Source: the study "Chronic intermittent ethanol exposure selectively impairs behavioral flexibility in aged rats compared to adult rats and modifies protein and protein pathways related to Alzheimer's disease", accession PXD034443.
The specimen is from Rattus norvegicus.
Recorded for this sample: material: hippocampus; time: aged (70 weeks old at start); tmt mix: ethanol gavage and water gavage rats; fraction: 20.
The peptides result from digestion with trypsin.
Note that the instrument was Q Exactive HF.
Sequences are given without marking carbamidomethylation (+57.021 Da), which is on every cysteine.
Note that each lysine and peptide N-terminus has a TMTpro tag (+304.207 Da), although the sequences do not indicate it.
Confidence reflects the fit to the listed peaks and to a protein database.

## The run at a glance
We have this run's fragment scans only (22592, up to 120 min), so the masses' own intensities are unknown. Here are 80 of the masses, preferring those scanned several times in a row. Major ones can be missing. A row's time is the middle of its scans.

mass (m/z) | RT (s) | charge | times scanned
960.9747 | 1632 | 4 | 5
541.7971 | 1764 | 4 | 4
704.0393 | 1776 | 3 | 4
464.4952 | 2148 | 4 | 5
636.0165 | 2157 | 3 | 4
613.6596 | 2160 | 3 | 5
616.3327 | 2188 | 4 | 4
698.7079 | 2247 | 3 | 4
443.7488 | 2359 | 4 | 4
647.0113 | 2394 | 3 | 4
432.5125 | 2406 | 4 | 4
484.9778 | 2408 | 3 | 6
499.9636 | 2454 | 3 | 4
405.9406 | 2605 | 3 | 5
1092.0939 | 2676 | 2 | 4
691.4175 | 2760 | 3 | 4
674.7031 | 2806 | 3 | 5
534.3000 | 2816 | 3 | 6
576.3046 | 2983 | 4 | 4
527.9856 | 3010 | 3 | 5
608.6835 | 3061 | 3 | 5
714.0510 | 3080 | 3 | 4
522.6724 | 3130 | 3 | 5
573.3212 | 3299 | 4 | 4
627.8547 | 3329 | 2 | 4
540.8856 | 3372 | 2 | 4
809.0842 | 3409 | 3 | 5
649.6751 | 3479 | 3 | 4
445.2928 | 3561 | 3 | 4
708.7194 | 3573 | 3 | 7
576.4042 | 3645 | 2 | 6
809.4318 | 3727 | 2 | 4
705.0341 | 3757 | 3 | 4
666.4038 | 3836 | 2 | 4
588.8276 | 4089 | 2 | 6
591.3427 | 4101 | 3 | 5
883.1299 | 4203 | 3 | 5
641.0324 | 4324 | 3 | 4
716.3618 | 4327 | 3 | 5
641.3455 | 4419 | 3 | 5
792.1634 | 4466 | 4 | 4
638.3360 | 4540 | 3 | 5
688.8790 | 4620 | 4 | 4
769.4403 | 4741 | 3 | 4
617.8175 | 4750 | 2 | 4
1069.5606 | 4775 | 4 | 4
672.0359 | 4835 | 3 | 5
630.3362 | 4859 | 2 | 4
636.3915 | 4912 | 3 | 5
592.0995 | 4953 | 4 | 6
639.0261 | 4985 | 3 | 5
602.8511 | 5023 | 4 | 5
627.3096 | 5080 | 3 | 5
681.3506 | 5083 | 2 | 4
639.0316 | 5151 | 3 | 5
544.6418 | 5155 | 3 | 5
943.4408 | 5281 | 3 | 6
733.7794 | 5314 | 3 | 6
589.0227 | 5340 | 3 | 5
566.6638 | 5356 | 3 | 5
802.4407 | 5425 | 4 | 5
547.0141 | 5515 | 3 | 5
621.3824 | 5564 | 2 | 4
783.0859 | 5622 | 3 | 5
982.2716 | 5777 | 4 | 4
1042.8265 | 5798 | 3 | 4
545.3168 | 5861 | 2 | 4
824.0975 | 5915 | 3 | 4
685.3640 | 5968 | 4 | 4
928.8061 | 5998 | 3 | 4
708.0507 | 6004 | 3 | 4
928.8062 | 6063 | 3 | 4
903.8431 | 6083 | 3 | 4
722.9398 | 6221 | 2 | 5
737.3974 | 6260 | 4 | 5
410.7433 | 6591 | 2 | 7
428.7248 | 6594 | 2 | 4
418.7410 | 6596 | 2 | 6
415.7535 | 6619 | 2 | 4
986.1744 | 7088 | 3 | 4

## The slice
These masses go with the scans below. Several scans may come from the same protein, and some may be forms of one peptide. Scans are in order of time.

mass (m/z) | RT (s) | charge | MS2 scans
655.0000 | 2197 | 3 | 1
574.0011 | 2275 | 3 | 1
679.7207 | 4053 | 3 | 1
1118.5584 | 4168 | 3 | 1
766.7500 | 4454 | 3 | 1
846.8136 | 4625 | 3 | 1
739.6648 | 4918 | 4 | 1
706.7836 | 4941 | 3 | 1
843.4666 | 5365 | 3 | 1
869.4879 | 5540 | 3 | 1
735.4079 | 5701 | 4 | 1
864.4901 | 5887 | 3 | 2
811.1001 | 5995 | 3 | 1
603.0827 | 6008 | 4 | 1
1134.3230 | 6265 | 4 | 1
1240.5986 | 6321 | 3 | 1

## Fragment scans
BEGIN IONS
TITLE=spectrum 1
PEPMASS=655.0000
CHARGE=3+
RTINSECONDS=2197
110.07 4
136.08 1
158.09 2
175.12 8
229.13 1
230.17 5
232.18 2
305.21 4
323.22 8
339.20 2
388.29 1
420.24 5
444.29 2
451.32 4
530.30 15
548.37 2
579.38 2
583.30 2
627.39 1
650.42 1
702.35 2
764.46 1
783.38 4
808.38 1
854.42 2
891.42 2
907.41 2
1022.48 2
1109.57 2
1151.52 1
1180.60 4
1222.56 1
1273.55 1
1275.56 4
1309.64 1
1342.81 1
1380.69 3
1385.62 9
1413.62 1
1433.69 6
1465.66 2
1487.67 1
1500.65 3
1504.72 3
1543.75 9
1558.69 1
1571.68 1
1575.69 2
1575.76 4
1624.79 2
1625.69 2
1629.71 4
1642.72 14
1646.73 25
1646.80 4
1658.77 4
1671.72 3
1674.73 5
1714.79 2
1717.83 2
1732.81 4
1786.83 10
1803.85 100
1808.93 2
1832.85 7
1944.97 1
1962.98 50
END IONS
Fragment annotation: none made
Possible sequences: no peptide assigned

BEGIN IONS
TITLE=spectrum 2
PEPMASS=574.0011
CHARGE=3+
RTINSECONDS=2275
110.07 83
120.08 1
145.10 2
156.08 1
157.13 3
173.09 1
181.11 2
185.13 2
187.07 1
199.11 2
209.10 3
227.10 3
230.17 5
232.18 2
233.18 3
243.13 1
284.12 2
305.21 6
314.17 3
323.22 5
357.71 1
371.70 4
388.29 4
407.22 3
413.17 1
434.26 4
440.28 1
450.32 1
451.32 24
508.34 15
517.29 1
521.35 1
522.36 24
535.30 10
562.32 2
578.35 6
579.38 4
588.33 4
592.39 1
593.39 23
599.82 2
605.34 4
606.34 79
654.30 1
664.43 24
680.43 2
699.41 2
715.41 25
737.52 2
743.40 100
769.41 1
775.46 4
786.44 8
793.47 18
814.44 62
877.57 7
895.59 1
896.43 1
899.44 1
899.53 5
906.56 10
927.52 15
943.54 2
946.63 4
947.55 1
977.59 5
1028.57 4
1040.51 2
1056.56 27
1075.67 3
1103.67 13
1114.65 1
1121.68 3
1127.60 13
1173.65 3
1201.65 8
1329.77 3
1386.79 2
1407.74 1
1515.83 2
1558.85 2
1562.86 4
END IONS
Fragment annotation: 110.07 = imm(H) | 145.10 = int(TA-CO) | 157.13 = int(AL-CO) | 173.09 = int(TA) | 181.11 = int(AH-CO) | 185.13 = int(AL) | 209.10 = int(AH) | 243.13 = int(LE) | 305.21 = cleaved tag | 314.17 = int(ALE) | 434.26 = b1 | 451.32 = y1 | 517.29 = b2-H2O | 522.36 = y2 | 535.30 = b2 | 578.35 = a3 | 588.33 = b3-H2O | 593.39 = y3 | 599.82 = b9 2+ | 606.34 = b3 | 664.43 = y4 | 715.41 = a4 | 743.40 = b4 | 775.46 = y5-H2O | 786.44 = a5 | 793.47 = y5 | 814.44 = b5 | 899.53 = a6 | 906.56 = y6 | 927.52 = b6 | 977.59 = y7 | 1028.57 = a7 | 1056.56 = b7 | 1114.65 = y8 | 1127.60 = b8
Possible sequences:
1. ETAHALEAAAK [very high]
Protein: Coiled-coil domain-containing protein 141 (Ccdc141, D3ZEY0)

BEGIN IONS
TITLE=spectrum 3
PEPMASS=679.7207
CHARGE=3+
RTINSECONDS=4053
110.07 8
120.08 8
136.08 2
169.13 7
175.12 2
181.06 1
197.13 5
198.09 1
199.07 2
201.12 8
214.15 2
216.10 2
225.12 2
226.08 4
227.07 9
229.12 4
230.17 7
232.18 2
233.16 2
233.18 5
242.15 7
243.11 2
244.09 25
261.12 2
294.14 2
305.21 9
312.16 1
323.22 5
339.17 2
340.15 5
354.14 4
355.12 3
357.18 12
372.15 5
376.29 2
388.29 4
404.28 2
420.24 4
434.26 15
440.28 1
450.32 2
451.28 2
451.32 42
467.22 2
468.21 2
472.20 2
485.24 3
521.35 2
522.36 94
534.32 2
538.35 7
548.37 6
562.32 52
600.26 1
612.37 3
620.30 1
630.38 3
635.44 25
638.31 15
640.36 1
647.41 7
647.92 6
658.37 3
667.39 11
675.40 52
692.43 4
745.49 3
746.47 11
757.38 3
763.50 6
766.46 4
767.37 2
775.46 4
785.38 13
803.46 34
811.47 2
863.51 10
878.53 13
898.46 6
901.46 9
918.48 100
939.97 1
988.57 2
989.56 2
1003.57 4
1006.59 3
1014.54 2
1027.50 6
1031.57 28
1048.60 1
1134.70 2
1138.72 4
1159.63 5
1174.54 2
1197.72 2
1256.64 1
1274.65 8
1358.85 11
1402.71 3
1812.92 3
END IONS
Fragment annotation: 201.12 = int(DL-CO) | 214.15 = int(QL-CO) | 216.10 = int(QD-CO) | 229.12 = int(DL) | 242.15 = int(QL) | 244.09 = int(QD) | 305.21 = cleaved tag | 357.18 = int(LQD) | 372.15 = int(QDQ) | 434.26 = b1 | 451.32 = y1 | 472.20 = int(DLQD) | 485.24 = int(QLQD) | 522.36 = y2 | 534.32 = a2 | 562.32 = b2 | 635.44 = y3 | 647.41 = a3 | 658.37 = b3-NH3 | 675.40 = b3 | 745.49 = y4-H2O | 746.47 = y4-NH3 | 763.50 = y4 | 775.46 = a4 | 803.46 = b4 | 878.53 = y5 | 901.46 = b5-NH3 | 918.48 = b5 | 988.57 = y6-H2O | 989.56 = y6-NH3 | 1003.57 = a6 | 1006.59 = y6 | 1014.54 = b6-NH3 | 1031.57 = b6 | 1159.63 = b7 | 1256.64 = b8-H2O | 1274.65 = b8 | 1402.71 = b9
Possible sequences:
1. EQLQDLQDQIAK [very high]
Protein: Golgin subfamily A member 5 (Golga5, Q3ZU82)

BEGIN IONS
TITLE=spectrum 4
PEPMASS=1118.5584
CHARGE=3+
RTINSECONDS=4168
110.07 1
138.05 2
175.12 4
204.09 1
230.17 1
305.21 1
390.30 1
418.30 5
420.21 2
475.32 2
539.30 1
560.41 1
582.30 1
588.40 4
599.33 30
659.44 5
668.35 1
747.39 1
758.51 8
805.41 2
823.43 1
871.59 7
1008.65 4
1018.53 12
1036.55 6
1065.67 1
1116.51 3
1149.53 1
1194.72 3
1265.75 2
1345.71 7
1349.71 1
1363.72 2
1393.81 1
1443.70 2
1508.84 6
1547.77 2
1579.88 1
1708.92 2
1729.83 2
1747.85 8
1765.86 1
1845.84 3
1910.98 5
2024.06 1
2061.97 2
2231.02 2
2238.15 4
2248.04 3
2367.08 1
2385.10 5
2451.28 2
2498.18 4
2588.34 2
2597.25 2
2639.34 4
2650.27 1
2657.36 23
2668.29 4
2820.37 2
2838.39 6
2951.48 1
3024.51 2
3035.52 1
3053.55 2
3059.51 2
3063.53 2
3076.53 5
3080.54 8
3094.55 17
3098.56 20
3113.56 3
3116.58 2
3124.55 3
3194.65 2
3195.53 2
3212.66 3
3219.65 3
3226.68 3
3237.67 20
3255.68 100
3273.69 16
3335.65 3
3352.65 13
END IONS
Fragment annotation: 110.07 = imm(H) | 175.12 = y1 | 305.21 = cleaved tag | 390.30 = a1 | 418.30 = b1 | 475.32 = b2 | 560.41 = a3 | 582.30 = y5-NH3 | 588.40 = b3 | 599.33 = y5 | 659.44 = b4 | 668.35 = y6-H3PO4 | 758.51 = b5 | 805.41 = y7-H3PO4 | 871.59 = b6 | 1008.65 = b7 | 1018.53 = y9-H3PO4 | 1065.67 = b8 | 1116.51 = y9 | 1194.72 = b9 | 1265.75 = b10 | 1345.71 = y12-H3PO4 | 1393.81 = b11 | 1443.70 = y12 | 1508.84 = b12 | 1547.77 = y14-H3PO4 | 1579.88 = b13 | 1708.92 = b14 | 1747.85 = y16-H3PO4 | 1845.84 = y16 | 1910.98 = b16 | 2024.06 = b17 | 2061.97 = y19-H3PO4 | 2238.15 = b19 | 2248.04 = y21-H3PO4 | 2385.10 = y22-H3PO4 | 2451.28 = b21 | 2498.18 = y23-H3PO4 | 2588.34 = b22 | 2597.25 = y24-H3PO4 | 2657.36 = b23-H3PO4 | 2668.29 = y25-H3PO4 | 2838.39 = y27-H3PO4
Possible sequences:
1. LGIAVIHGEAQDAESDLVDGRHS(ph)PPMVR [very high]
Protein: Phosphoribosyl pyrophosphate synthase-associated protein 2 (Prpsap2, O08618)

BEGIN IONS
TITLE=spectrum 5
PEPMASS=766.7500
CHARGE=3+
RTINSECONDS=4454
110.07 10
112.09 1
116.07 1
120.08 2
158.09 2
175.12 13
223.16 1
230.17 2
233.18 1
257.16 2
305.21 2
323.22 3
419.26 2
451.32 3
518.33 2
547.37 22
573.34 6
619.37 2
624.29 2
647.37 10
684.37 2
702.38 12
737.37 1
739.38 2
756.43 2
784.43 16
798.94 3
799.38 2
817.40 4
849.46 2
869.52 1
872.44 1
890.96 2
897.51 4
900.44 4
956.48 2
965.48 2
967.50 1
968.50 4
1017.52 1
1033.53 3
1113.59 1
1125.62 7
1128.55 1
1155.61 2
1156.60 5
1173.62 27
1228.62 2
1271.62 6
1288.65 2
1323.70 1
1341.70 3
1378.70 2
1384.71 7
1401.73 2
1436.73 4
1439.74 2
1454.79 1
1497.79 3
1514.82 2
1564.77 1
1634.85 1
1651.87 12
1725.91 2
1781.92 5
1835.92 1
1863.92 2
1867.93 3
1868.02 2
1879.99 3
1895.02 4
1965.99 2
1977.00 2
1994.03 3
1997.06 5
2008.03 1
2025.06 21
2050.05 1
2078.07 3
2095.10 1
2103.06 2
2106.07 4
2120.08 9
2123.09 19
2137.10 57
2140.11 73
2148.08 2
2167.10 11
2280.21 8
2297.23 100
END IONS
Fragment annotation: 110.07 = imm(H) | 112.09 = imm(R-NH3) | 158.09 = y1-NH3 | 175.12 = y1 | 257.16 = y2-NH3 | 305.21 = cleaved tag | 419.26 = b1 | 518.33 = b2 | 573.34 = y5 | 619.37 = a3 | 647.37 = b3 | 684.37 = y6-H2O | 702.38 = y6 | 756.43 = a4 | 784.43 = b4 | 798.94 = b11 2+ | 817.40 = y7 | 869.52 = a5 | 890.96 = y15 2+ | 897.51 = b5 | 956.48 = y8-NH3 | 1125.62 = b7 | 1155.61 = y10-H2O | 1156.60 = y10-NH3 | 1173.62 = y10 | 1271.62 = y11-NH3 | 1288.65 = y11 | 1384.71 = y12-NH3 | 1401.73 = y12 | 1497.79 = y13-NH3 | 1514.82 = y13 | 1634.85 = y14-NH3 | 1651.87 = y14 | 1725.91 = b12 | 1879.99 = y16 | 1997.06 = a15 | 2008.03 = b15-NH3 | 2025.06 = b15
Possible sequences:
1. NVEHIIDSLRDEGIEVR [very high]
Protein: NAD kinase 2, mitochondrial (Nadk2, Q1HCL7)

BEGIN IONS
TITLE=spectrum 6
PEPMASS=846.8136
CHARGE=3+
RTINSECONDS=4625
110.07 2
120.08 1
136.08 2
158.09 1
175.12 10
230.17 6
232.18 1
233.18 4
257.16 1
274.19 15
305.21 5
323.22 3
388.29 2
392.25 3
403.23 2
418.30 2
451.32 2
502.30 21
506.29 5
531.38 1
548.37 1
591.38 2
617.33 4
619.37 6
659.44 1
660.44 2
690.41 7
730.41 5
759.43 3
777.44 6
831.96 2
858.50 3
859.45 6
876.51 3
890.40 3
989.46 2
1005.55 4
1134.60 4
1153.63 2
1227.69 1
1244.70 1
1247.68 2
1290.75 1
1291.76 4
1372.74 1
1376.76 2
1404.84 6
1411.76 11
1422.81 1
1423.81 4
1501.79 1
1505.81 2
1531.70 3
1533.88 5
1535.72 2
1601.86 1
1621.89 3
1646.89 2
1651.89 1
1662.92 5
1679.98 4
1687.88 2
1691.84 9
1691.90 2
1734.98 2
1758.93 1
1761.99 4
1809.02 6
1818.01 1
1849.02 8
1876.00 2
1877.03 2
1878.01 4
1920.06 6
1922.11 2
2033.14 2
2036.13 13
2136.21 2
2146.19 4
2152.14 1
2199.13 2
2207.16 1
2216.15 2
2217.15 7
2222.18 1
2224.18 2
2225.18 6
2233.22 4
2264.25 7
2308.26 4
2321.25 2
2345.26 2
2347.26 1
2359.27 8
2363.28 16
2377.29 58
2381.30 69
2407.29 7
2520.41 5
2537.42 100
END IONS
Fragment annotation: 158.09 = y1-NH3 | 175.12 = y1 | 257.16 = y2-NH3 | 274.19 = y2 | 305.21 = cleaved tag | 392.25 = b1 | 403.23 = y3 | 502.30 = y4 | 506.29 = b2 | 591.38 = a3 | 617.33 = y5 | 619.37 = b3 | 690.41 = b4 | 730.41 = y6 | 759.43 = b5-H2O | 777.44 = b5 | 831.96 = y11 2+ | 858.50 = b6-H2O | 859.45 = y7 | 876.51 = b6 | 1005.55 = b7 | 1134.60 = b8 | 1247.68 = b9 | 1291.76 = y8 | 1404.84 = y9 | 1533.88 = y10 | 1662.92 = y11 | 1679.98 = b10 | 1761.99 = y12 | 1809.02 = b11 | 1849.02 = y13 | 1920.06 = y14 | 1922.11 = b12 | 2033.14 = y15 | 2136.21 = b14
Possible sequences:
1. SNLASVEELKEIDVEVR [very high]
Protein: Pyruvate dehydrogenase E1 component subunit alpha, somatic form, mitochondrial (Pdha1, P26284)

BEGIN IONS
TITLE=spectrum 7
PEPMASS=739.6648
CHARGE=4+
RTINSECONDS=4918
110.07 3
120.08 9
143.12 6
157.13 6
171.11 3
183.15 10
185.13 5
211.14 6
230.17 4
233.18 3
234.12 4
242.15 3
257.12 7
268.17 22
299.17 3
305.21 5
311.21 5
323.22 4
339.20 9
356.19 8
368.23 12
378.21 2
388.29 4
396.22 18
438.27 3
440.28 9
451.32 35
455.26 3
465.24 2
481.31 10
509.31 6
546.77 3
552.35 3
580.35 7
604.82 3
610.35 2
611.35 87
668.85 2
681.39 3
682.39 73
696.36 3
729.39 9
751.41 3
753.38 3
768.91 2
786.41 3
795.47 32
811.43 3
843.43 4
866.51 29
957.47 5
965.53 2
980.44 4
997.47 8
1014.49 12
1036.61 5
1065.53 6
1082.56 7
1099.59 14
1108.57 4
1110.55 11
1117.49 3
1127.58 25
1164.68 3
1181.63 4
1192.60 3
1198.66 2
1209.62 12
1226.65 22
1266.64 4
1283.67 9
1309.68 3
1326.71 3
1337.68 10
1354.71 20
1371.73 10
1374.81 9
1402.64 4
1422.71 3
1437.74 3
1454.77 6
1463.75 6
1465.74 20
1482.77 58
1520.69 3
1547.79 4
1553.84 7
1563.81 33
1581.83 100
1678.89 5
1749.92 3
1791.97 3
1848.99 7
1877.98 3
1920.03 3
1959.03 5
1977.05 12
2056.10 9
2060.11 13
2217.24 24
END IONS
Fragment annotation: 120.08 = imm(F) | 143.12 = int(GI-CO) | 157.13 = int(IA-CO) | 171.11 = int(GI) | 183.15 = int(PL-CO) | 185.13 = int(IA) | 211.14 = int(PL) | 242.15 = int(LGA) | 257.12 = int(GAQ) | 268.17 = int(PLG) | 299.17 = int(AQV) | 305.21 = cleaved tag | 339.20 = int(PLGA) | 356.19 = int(VGAQ) | 396.22 = int(AQVP) | 438.27 = int(QVPL) | 451.32 = y1 | 509.31 = int(PLGAGI) | 611.35 = y2 | 682.39 = y3 | 729.39 = b3 | 786.41 = b4 | 795.47 = y4 | 843.43 = b5 | 866.51 = y5 | 957.47 = b6 | 997.47 = b7-NH3 | 1014.49 = b7 | 1036.61 = y7 | 1099.59 = a8 | 1110.55 = b8-NH3 | 1127.58 = b8 | 1164.68 = y9 | 1198.66 = a9 | 1209.62 = b9-NH3 | 1226.65 = b9 | 1266.64 = b10-NH3 | 1283.67 = b10 | 1326.71 = a11 | 1337.68 = b11-NH3 | 1354.71 = b11 | 1374.81 = y11 | 1454.77 = a12 | 1465.74 = b12-NH3 | 1482.77 = b12 | 1553.84 = a13 | 1563.81 = b13-H2O | 1581.83 = b13 | 1678.89 = b14 | 1791.97 = b15 | 1848.99 = b16 | 1920.03 = b17 | 1959.03 = b18-H2O | 1977.05 = b18
Possible sequences:
1. NFYGGNGIVGAQVPLGAGIALACK [very high]
Protein: Pyruvate dehydrogenase E1 component subunit alpha, somatic form, mitochondrial (Pdha1, P26284)

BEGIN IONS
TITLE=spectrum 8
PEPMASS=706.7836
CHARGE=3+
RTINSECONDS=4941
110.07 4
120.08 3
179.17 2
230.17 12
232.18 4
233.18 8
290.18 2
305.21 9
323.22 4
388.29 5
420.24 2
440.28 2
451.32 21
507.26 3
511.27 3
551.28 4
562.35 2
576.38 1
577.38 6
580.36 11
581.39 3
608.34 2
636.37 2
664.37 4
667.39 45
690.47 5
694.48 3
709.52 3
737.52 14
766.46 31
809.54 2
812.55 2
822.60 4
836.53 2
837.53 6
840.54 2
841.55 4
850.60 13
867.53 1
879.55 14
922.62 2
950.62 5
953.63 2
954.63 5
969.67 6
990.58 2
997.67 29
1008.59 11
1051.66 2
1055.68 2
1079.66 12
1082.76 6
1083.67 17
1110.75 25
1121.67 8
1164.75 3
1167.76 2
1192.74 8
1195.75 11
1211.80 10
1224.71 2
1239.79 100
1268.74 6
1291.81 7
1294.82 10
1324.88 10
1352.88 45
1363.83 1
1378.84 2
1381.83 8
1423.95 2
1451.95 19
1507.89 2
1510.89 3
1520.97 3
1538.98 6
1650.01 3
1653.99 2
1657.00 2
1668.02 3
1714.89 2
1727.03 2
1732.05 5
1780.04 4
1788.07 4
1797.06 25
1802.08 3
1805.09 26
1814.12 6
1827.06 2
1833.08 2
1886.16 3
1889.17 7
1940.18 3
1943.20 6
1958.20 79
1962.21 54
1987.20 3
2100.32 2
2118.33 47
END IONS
Fragment annotation: 120.08 = imm(F) | 305.21 = cleaved tag | 451.32 = y1 | 562.35 = y2-H2O | 580.36 = y2 | 667.39 = y3 | 709.52 = a1 | 737.52 = b1 | 766.46 = y4 | 822.60 = a2 | 850.60 = b2 | 879.55 = y5 | 969.67 = a3 | 990.58 = y6-H2O | 997.67 = b3 | 1008.59 = y6 | 1082.76 = a4 | 1110.75 = b4 | 1121.67 = y7 | 1211.80 = a5 | 1239.79 = b5 | 1268.74 = y8 | 1324.88 = a6 | 1352.88 = b6 | 1381.83 = y9 | 1423.95 = a7 | 1451.95 = b7 | 1520.97 = b8-H2O | 1538.98 = b8 | 1650.01 = b9-H2O | 1668.02 = b9 | 2118.33 = prec
Possible sequences:
1. KLFLEIVSEK [very high]
Protein: Monoacylglycerol lipase ABHD6 (Abhd6, Q5XI64)

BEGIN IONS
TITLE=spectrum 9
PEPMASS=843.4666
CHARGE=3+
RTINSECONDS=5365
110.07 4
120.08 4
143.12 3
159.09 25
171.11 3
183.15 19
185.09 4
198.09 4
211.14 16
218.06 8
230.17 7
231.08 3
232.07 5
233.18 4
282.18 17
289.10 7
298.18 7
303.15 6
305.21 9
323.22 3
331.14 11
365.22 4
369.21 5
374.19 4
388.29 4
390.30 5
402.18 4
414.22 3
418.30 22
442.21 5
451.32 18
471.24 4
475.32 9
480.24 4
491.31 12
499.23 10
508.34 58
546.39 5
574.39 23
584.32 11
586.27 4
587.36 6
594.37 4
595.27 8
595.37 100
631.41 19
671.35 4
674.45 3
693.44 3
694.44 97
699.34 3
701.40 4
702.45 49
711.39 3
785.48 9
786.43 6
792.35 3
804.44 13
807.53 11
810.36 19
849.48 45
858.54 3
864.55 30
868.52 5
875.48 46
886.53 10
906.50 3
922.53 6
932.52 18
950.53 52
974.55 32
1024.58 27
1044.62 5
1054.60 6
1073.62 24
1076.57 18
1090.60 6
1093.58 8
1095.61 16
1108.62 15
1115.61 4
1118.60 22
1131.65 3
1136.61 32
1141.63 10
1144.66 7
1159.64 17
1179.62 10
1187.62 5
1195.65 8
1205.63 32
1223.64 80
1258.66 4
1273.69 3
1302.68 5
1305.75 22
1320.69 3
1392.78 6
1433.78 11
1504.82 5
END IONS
Fragment annotation: 143.12 = int(GI-CO) | 159.09 = imm(W) | 171.11 = int(GI) | 183.15 = int(PL-CO) | 185.09 = int(SP) | 211.14 = int(PL) | 218.06 = int(CG) | 232.07 = int(AC) | 282.18 = int(PLA) | 289.10 = int(ACG) | 298.18 = int(SPL) | 305.21 = cleaved tag | 331.14 = int(CGI) | 369.21 = int(SPLA) | 390.30 = a1 | 402.18 = int(LACG) | 418.30 = b1 | 442.21 = int(PLAC) | 451.32 = y1 | 475.32 = b2 | 491.31 = y2-NH3 | 499.23 = int(PLACG) | 508.34 = y2 | 546.39 = a3 | 574.39 = b3 | 595.37 = y3 | 631.41 = b4 | 674.45 = a5 | 694.44 = y4 | 702.45 = b5 | 785.48 = b6-CH4SO | 807.53 = y5 | 849.48 = b6 | 864.55 = y6 | 886.53 = b7-CH4SO | 922.53 = a7 | 932.52 = b7-H2O | 950.53 = b7 | 1024.58 = y7 | 1095.61 = y8 | 1108.62 = a8 | 1118.60 = b8-H2O | 1136.61 = b8 | 1159.64 = b9-CH4SO | 1195.65 = a9 | 1205.63 = b9-H2O | 1223.64 = b9 | 1302.68 = b10-H2O | 1305.75 = y10 | 1320.69 = b10 | 1392.78 = y11 | 1433.78 = b11 | 1504.82 = b12
Possible sequences:
1. IGVGAM(ox)TWSPLACGIVSGK [very high]
Protein: Voltage-gated potassium channel subunit beta-2 (Kcnab2, P62483)

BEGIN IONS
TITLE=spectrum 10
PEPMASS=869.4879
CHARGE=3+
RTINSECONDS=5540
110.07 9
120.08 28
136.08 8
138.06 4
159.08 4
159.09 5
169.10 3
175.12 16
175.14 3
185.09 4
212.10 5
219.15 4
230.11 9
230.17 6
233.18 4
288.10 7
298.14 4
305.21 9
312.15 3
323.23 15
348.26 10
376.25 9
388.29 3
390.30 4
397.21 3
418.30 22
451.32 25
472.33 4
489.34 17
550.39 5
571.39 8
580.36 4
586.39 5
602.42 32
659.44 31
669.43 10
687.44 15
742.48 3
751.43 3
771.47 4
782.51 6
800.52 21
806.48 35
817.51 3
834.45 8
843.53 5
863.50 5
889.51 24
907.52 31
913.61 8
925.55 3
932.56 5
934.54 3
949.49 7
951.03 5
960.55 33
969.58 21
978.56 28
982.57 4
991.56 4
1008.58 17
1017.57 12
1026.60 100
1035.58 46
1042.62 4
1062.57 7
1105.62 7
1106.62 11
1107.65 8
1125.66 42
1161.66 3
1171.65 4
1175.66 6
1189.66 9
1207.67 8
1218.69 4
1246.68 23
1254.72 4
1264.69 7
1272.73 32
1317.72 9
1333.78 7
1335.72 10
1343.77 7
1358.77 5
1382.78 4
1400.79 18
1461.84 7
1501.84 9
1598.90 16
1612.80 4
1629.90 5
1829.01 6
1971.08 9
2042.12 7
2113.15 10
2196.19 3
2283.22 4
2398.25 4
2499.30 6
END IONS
Fragment annotation: 120.08 = imm(F) | 175.12 = y1 | 212.10 = int(TAG-H2O) | 230.11 = int(TAG) | 298.14 = int(PAE) | 305.21 = cleaved tag | 348.26 = a1 | 376.25 = b1 | 397.21 = int(PAEV) | 472.33 = y4 | 489.34 = b2 | 571.39 = y5 | 602.42 = b3 | 659.44 = b4 | 742.48 = b5-CH4SO | 771.47 = y7 | 806.48 = b5 | 843.53 = b6-CH4SO | 889.51 = b6-H2O | 907.52 = b6 | 960.55 = b7-H2O | 978.56 = b7 | 1017.57 = b8-H2O | 1035.58 = b8 | 1042.62 = b9-CH4SO | 1106.62 = b9 | 1189.66 = b10-H2O | 1207.67 = b10 | 1246.68 = b11-H2O | 1264.69 = b11 | 1317.72 = b12-H2O | 1335.72 = b12
Possible sequences:
1. ALIGM(ox)TAGATGAFVGPPAEVALIR isolated at M+3 [high]
Protein: Mitochondrial 2-oxoglutarate/malate carrier protein (Slc25a11, P97700)

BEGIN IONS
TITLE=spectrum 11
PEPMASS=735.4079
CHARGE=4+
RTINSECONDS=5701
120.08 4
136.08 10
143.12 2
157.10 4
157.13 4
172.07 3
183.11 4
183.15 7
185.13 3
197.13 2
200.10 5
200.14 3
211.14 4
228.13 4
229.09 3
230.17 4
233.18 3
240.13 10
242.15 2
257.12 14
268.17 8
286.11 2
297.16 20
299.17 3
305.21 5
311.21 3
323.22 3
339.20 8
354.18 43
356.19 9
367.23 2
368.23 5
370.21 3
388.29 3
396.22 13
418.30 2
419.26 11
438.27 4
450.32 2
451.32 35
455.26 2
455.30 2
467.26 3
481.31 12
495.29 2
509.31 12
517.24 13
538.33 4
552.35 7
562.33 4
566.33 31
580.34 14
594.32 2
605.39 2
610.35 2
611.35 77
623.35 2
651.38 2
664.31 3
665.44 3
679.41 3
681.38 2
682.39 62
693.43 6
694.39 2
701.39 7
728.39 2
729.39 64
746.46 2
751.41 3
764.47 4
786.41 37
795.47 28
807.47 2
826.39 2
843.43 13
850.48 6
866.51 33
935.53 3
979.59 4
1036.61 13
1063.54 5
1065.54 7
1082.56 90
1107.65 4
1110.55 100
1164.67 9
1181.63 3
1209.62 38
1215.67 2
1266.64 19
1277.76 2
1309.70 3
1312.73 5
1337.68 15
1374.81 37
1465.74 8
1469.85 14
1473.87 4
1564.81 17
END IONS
Relative to scan 7, this peptide measures about 17.03 Da lighter. Recurring here: scan 7's y1, y2, y3, y4, y5, y7, y9 and y11. Shifted by that mass: scan 7's b8 to 1110.55, b9 to 1209.62, b10 to 1266.64, b11 to 1337.68, b12 to 1465.74.
Fragment annotation: 120.08 = imm(F) | 136.08 = imm(Y) | 157.10 = int(VG) | 157.13 = int(IA-CO) | 183.15 = int(PL-CO) | 185.13 = int(IA) | 197.13 = int(VP) | 200.10 = int(AQ) | 200.14 = int(QV-CO) | 211.14 = int(PL) | 228.13 = int(QV) | 242.15 = int(LGA) | 257.12 = int(GAQ) | 268.17 = int(PLG) | 299.17 = int(AQV) | 305.21 = cleaved tag | 339.20 = int(PLGA) | 356.19 = int(VGAQ) | 367.23 = int(VPLG) | 396.22 = int(AQVP) | 419.26 = b1 | 438.27 = int(QVPL) | 451.32 = y1 | 509.31 = int(PLGAGI) | 538.33 = a2 | 566.33 = b2 | 594.32 = y2-NH3 | 611.35 = y2 | 682.39 = y3 | 701.39 = a3 | 729.39 = b3 | 786.41 = b4 | 795.47 = y4 | 843.43 = b5 | 866.51 = y5 | 979.59 = y6 | 1036.61 = y7 | 1082.56 = a8 | 1107.65 = y8 | 1110.55 = b8 | 1164.67 = y9 | 1181.63 = a9 | 1209.62 = b9 | 1266.64 = b10 | 1277.76 = y10 | 1337.68 = b11 | 1374.81 = y11 | 1465.74 = b12 | 1473.87 = y12 | 1564.81 = b13
Possible sequences:
1. NFYGGN(-nh3)GIVGAQVPLGAGIALACK [moderate]
Protein: Pyruvate dehydrogenase E1 component subunit alpha, somatic form, mitochondrial (Pdha1, P26284), if the peptide is right

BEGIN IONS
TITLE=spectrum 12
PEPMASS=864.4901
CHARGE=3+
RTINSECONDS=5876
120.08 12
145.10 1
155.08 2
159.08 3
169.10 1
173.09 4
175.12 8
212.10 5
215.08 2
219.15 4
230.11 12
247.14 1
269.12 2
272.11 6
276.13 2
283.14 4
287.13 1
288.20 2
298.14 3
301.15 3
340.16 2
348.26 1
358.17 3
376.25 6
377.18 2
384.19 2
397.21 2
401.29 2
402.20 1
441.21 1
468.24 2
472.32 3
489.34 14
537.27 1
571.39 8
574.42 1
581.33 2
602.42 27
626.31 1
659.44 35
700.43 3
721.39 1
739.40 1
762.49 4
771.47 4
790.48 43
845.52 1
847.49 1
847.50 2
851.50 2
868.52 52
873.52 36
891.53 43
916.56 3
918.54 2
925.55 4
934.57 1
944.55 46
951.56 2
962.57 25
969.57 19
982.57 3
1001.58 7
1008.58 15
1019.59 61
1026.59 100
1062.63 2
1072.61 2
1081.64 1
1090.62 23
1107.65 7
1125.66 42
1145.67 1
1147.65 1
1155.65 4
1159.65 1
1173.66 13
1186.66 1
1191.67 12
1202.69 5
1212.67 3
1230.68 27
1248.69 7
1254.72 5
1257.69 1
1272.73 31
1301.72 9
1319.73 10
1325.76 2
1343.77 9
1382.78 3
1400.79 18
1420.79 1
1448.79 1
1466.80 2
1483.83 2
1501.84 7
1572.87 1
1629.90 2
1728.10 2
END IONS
Fragment annotation: 120.08 = imm(F) | 145.10 = int(TA-CO) | 155.08 = int(TA-H2O) | 159.08 = int(TG) | 169.10 = int(PA) | 173.09 = int(TA) | 175.12 = y1 | 212.10 = int(TAG-H2O) | 219.15 = int(FV-CO) | 230.11 = int(TAG) | 247.14 = int(FV) | 276.13 = int(GAF) | 287.13 = int(GATG) | 288.20 = y2 | 298.14 = int(PAE) | 301.15 = int(TAGA) | 348.26 = a1 | 376.25 = b1 | 377.18 = int(TGAF) | 397.21 = int(PAEV) | 401.29 = y3 | 468.24 = int(PAEVA) | 472.32 = y4 | 489.34 = b2 | 571.39 = y5 | 574.42 = a3 | 581.33 = int(PAEVAL) | 602.42 = b3 | 659.44 = b4 | 700.43 = y6 | 762.49 = a5 | 771.47 = y7 | 790.48 = b5 | 851.50 = y8-NH3 | 868.52 = y8 | 873.52 = b6-H2O | 891.53 = b6 | 934.57 = a7 | 944.55 = b7-H2O | 951.56 = y9-H2O | 962.57 = b7 | 969.57 = y9 | 1001.58 = b8-H2O | 1008.58 = y10-H2O | 1019.59 = b8 | 1026.59 = y10 | 1062.63 = a9 | 1072.61 = b9-H2O | 1090.62 = b9 | 1107.65 = y11-H2O | 1125.66 = y11 | 1173.66 = b10-H2O | 1191.67 = b10 | 1230.68 = b11-H2O | 1248.69 = b11 | 1254.72 = y12-H2O | 1272.73 = y12 | 1301.72 = b12-H2O | 1319.73 = b12 | 1325.76 = y13-H2O | 1343.77 = y13 | 1382.78 = y14-H2O | 1400.79 = y14 | 1448.79 = b13-H2O | 1466.80 = b13 | 1483.83 = y15-H2O | 1501.84 = y15 | 1572.87 = y16 | 1629.90 = y17
Possible sequences:
1. ALIGMTAGATGAFVGTPAEVALIR [very high]
Protein: a variant or close relative of Mitochondrial 2-oxoglutarate/malate carrier protein (Slc25a11, P97700)

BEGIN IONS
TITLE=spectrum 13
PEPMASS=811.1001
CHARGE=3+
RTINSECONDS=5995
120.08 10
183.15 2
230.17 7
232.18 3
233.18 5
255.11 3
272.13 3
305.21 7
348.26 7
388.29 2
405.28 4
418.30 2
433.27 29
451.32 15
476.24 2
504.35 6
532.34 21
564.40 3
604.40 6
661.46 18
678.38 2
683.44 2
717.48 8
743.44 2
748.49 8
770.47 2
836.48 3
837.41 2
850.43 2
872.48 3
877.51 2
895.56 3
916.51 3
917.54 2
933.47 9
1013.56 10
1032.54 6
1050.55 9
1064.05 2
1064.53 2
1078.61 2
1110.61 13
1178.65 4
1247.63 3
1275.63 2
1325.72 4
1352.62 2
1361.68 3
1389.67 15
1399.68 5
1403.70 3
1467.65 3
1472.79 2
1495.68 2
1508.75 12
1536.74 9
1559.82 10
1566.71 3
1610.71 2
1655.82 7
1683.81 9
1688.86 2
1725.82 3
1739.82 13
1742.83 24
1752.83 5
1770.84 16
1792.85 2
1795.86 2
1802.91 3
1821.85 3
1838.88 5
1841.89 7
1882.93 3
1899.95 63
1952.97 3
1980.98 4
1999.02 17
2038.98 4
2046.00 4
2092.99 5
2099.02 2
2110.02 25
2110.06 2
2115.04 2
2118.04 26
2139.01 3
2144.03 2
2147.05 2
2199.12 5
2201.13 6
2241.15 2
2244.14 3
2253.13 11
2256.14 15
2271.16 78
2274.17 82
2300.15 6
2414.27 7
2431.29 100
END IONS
Fragment annotation: none made
Possible sequences: no peptide assigned

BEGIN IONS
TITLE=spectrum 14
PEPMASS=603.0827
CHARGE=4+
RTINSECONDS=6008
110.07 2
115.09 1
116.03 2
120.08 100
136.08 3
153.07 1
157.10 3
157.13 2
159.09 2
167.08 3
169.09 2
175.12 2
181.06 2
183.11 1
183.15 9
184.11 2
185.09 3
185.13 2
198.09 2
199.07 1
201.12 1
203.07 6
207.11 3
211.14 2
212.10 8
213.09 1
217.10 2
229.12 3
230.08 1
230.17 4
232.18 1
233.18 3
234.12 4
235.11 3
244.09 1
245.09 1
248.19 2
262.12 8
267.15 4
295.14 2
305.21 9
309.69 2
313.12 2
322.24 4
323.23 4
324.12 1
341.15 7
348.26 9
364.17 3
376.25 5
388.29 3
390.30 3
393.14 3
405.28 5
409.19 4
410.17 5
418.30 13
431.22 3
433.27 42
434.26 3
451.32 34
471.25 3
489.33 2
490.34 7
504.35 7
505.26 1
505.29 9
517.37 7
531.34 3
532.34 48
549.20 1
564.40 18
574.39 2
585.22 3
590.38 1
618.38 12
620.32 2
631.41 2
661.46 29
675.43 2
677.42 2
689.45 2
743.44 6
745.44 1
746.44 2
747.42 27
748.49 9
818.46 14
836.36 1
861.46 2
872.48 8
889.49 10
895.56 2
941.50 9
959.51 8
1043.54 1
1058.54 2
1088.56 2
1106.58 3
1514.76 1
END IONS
Fragment annotation: 120.08 = imm(F) | 157.10 = int(SP-CO) | 167.08 = int(SP-H2O) | 183.15 = int(PL-CO) | 184.11 = int(PN-CO) | 185.09 = int(SP) | 207.11 = int(SF-CO) | 211.14 = int(PL) | 212.10 = int(PN) | 217.10 = int(SF-H2O) | 234.12 = int(FN-CO) | 235.11 = int(SF) | 244.09 = int(NE) | 262.12 = int(FN) | 267.15 = int(FF-CO) | 295.14 = int(FF) | 305.21 = cleaved tag | 341.15 = int(PNE) | 405.28 = a1 | 409.19 = int(FFN) | 433.27 = b1 | 451.32 = y1 | 504.35 = a2 | 532.34 = b2 | 564.40 = y2 | 661.46 = y3 | 743.44 = b4 | 748.49 = y4 | 872.48 = b5 | 895.56 = y5 | 941.50 = b6-H2O | 959.51 = b6 | 1106.58 = b7 | 1514.76 = b10
Possible sequences:
1. QVPNESFFNFFSPLK [very high]
Protein: Nucleosome assembly protein 1-like 4 (Nap1l4, Q5U2Z3)

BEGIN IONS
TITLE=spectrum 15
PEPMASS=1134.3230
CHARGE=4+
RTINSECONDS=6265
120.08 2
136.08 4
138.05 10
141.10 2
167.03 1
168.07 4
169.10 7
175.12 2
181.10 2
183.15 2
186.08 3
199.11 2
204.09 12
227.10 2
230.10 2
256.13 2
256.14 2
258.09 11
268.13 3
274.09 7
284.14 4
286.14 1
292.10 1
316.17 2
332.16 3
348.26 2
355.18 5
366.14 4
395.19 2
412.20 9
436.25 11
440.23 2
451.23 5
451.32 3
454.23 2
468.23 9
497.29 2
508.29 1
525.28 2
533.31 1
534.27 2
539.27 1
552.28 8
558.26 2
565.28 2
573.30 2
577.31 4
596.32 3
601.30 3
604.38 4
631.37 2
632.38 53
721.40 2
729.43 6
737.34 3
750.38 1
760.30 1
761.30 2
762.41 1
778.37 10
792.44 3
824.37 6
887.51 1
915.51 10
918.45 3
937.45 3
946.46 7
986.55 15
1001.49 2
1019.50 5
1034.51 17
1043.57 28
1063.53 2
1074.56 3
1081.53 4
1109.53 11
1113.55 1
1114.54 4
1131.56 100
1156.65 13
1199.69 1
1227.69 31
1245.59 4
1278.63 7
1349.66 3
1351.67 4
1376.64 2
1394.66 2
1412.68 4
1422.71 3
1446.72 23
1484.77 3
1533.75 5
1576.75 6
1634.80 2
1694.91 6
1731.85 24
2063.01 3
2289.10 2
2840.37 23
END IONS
Fragment annotation: 120.08 = imm(F) | 136.08 = imm(Y) | 141.10 = int(AP-CO) | 169.10 = int(AP) | 175.12 = y1 | 181.10 = int(TP-H2O) | 199.11 = int(TP) | 227.10 = int(PE) | 230.10 = int(PC-CO) | 256.13 = int(SPA) | 256.14 = int(PW-CO) | 258.09 = int(PC) | 268.13 = int(PTS-H2O) | 284.14 = int(PW) | 286.14 = int(PTS) | 316.17 = int(PAF) | 332.16 = int(PAY) | 355.18 = int(PWA) | 395.19 = int(PEPA) | 412.20 = int(PWAG) | 436.25 = b1 | 451.23 = int(PPQQ) | 454.23 = int(PTSPA) | 468.23 = int(PCPL) | 525.28 = int(PWAGL) | 533.31 = b2 | 552.28 = int(PPQQT) | 558.26 = int(PEPAY) | 565.28 = int(PCPLP) | 577.31 = y5 | 596.32 = int(PWAGLA) | 601.30 = int(PTSPAF) | 604.38 = a3 | 632.38 = b3 | 729.43 = b4 | 737.34 = y6 | 824.37 = y7 | 887.51 = a5 | 915.51 = b5 | 937.45 = y8 | 986.55 = b6 | 1034.51 = y9 | 1043.57 = b7 | 1113.55 = y10-H2O | 1114.54 = y10-NH3 | 1131.56 = y10 | 1156.65 = b8 | 1199.69 = a9 | 1227.69 = b9 | 1278.63 = y11 | 1349.66 = y12 | 1446.72 = y13 | 1484.77 = b11 | 1533.75 = y14 | 1634.80 = y15 | 1694.91 = b13 | 1731.85 = y16 | 2063.01 = y19 | 2289.10 = y21 | 2840.37 = y26
Possible sequences:
1. MPVPWAGLAPCPLPPQQTPEPAYPTSPAFPPLSCPFASR [very high]
Protein: RNA binding protein fox-1 homolog (Rbfox3, A6HL63)

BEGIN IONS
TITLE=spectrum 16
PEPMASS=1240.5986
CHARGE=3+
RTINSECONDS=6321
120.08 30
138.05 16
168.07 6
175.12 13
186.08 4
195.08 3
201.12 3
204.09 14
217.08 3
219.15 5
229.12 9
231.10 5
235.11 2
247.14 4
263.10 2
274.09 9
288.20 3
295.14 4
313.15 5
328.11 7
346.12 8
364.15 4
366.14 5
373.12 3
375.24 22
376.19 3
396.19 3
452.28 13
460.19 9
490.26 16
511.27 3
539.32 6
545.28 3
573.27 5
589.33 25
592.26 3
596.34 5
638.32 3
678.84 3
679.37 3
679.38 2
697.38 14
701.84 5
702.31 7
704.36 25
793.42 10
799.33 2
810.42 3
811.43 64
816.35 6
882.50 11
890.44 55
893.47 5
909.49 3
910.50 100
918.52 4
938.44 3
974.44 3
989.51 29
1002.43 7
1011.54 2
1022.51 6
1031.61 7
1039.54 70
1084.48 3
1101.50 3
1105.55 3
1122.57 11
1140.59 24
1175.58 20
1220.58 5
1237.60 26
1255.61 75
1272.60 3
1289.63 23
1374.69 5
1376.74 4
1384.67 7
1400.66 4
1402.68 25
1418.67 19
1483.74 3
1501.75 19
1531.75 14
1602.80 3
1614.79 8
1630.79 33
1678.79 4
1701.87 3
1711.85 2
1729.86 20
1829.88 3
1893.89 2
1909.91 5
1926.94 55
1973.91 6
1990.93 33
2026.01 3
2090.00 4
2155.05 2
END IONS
Fragment annotation: 120.08 = imm(F) | 175.12 = y1 | 201.12 = int(SL) | 217.08 = int(TD) | 219.15 = int(FV-CO) | 229.12 = int(VE) | 231.10 = int(ET) | 235.11 = int(DF-CO) | 247.14 = int(FV) | 263.10 = int(DF) | 288.20 = y2 | 295.14 = int(PSQ-H2O) | 313.15 = int(PSQ) | 328.11 = int(ETD-H2O) | 346.12 = int(ETD) | 364.15 = int(TDF) | 375.24 = y3 | 376.19 = int(FVE) | 452.28 = b1 | 460.19 = int(PSQM(ox)) | 490.26 = y4 | 539.32 = b2 | 573.27 = int(PSQM(ox)L) | 589.33 = y5 | 596.34 = b3 | 679.37 = b4-H2O | 697.38 = b4 | 702.31 = int(PSQM(ox)LE) | 704.36 = y6 | 793.42 = b5-H2O | 811.43 = b5 | 882.50 = a6 | 890.44 = y7 | 893.47 = b6-NH3 | 910.50 = b6 | 938.44 = y15-H2O 2+ | 989.51 = y8 | 1011.54 = a7 | 1022.51 = b7-NH3 | 1039.54 = b7 | 1101.50 = y18-NH3 2+ | 1122.57 = b8-H2O | 1140.59 = b8 | 1175.58 = y9 | 1237.60 = b9-H2O | 1255.61 = b9 | 1272.60 = y10-NH3 | 1289.63 = y10 | 1374.69 = a10 | 1384.67 = b10-H2O | 1400.66 = y11-H2O | 1402.68 = b10 | 1418.67 = y11 | 1483.74 = b11-H2O | 1501.75 = b11 | 1531.75 = y12 | 1602.80 = a12 | 1614.79 = y13-CH4SO | 1630.79 = b12 | 1678.79 = y13 | 1701.87 = a13 | 1711.85 = b13-H2O | 1729.86 = b13 | 1829.88 = y15-CH4SO | 1893.89 = y15 | 1926.94 = y16-CH4SO | 1973.91 = y16-NH3 | 1990.93 = y16 | 2026.01 = y17-CH4SO | 2090.00 = y17 | 2155.05 = y18-CH4SO
Possible sequences:
1. FSGTNVETDFVEVPSQM(ox)LENWVWDVDSLR [very high]
Protein: Neurolysin, mitochondrial (Nln, P42676)

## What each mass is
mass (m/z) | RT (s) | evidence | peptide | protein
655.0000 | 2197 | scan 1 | unlabelled | -
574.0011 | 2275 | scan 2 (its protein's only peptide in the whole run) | ETAHALEAAAK | Ccdc141 (rests on one peptide)
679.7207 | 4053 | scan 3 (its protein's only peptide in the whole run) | EQLQDLQDQIAK | Golga5 (rests on one peptide)
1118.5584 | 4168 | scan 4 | LGIAVIHGEAQDAESDLVDGRHS(ph)PPMVR | Prpsap2
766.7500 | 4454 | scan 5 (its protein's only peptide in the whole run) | NVEHIIDSLRDEGIEVR | Nadk2 (rests on one peptide)
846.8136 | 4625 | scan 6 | SNLASVEELKEIDVEVR | Pdha1
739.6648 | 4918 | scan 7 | NFYGGNGIVGAQVPLGAGIALACK | Pdha1
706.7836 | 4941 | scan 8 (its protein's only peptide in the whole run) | KLFLEIVSEK | Abhd6 (rests on one peptide)
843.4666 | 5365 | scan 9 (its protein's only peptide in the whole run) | IGVGAM(ox)TWSPLACGIVSGK | Kcnab2 (rests on one peptide)
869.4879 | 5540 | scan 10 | ALIGM(ox)TAGATGAFVGPPAEVALIR isolated at M+3 | Slc25a11
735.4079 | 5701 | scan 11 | NFYGGN(-nh3)GIVGAQVPLGAGIALACK (uncertain) | Pdha1, if the peptide is right
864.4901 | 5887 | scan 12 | ALIGMTAGATGAFVGTPAEVALIR | a variant or close relative of Slc25a11
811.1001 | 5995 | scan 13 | unlabelled | -
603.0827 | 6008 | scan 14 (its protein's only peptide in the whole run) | QVPNESFFNFFSPLK | Nap1l4 (rests on one peptide)
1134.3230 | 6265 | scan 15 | MPVPWAGLAPCPLPPQQTPEPAYPTSPAFPPLSCPFASR | Rbfox3
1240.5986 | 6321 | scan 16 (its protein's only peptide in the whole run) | FSGTNVETDFVEVPSQM(ox)LENWVWDVDSLR | Nln (rests on one peptide)

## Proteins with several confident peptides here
- Scans 6 and 7: 2 peptides of Pyruvate dehydrogenase E1 component subunit alpha, somatic form, mitochondrial (Pdha1, P26284). These scans cover residues 159-182 and 327-343 of its 390 residues. Scan 11 may belong here too.
- Scans 10 and 12: 2 peptides of Mitochondrial 2-oxoglutarate/malate carrier protein (Slc25a11, P97700) or of its close relatives.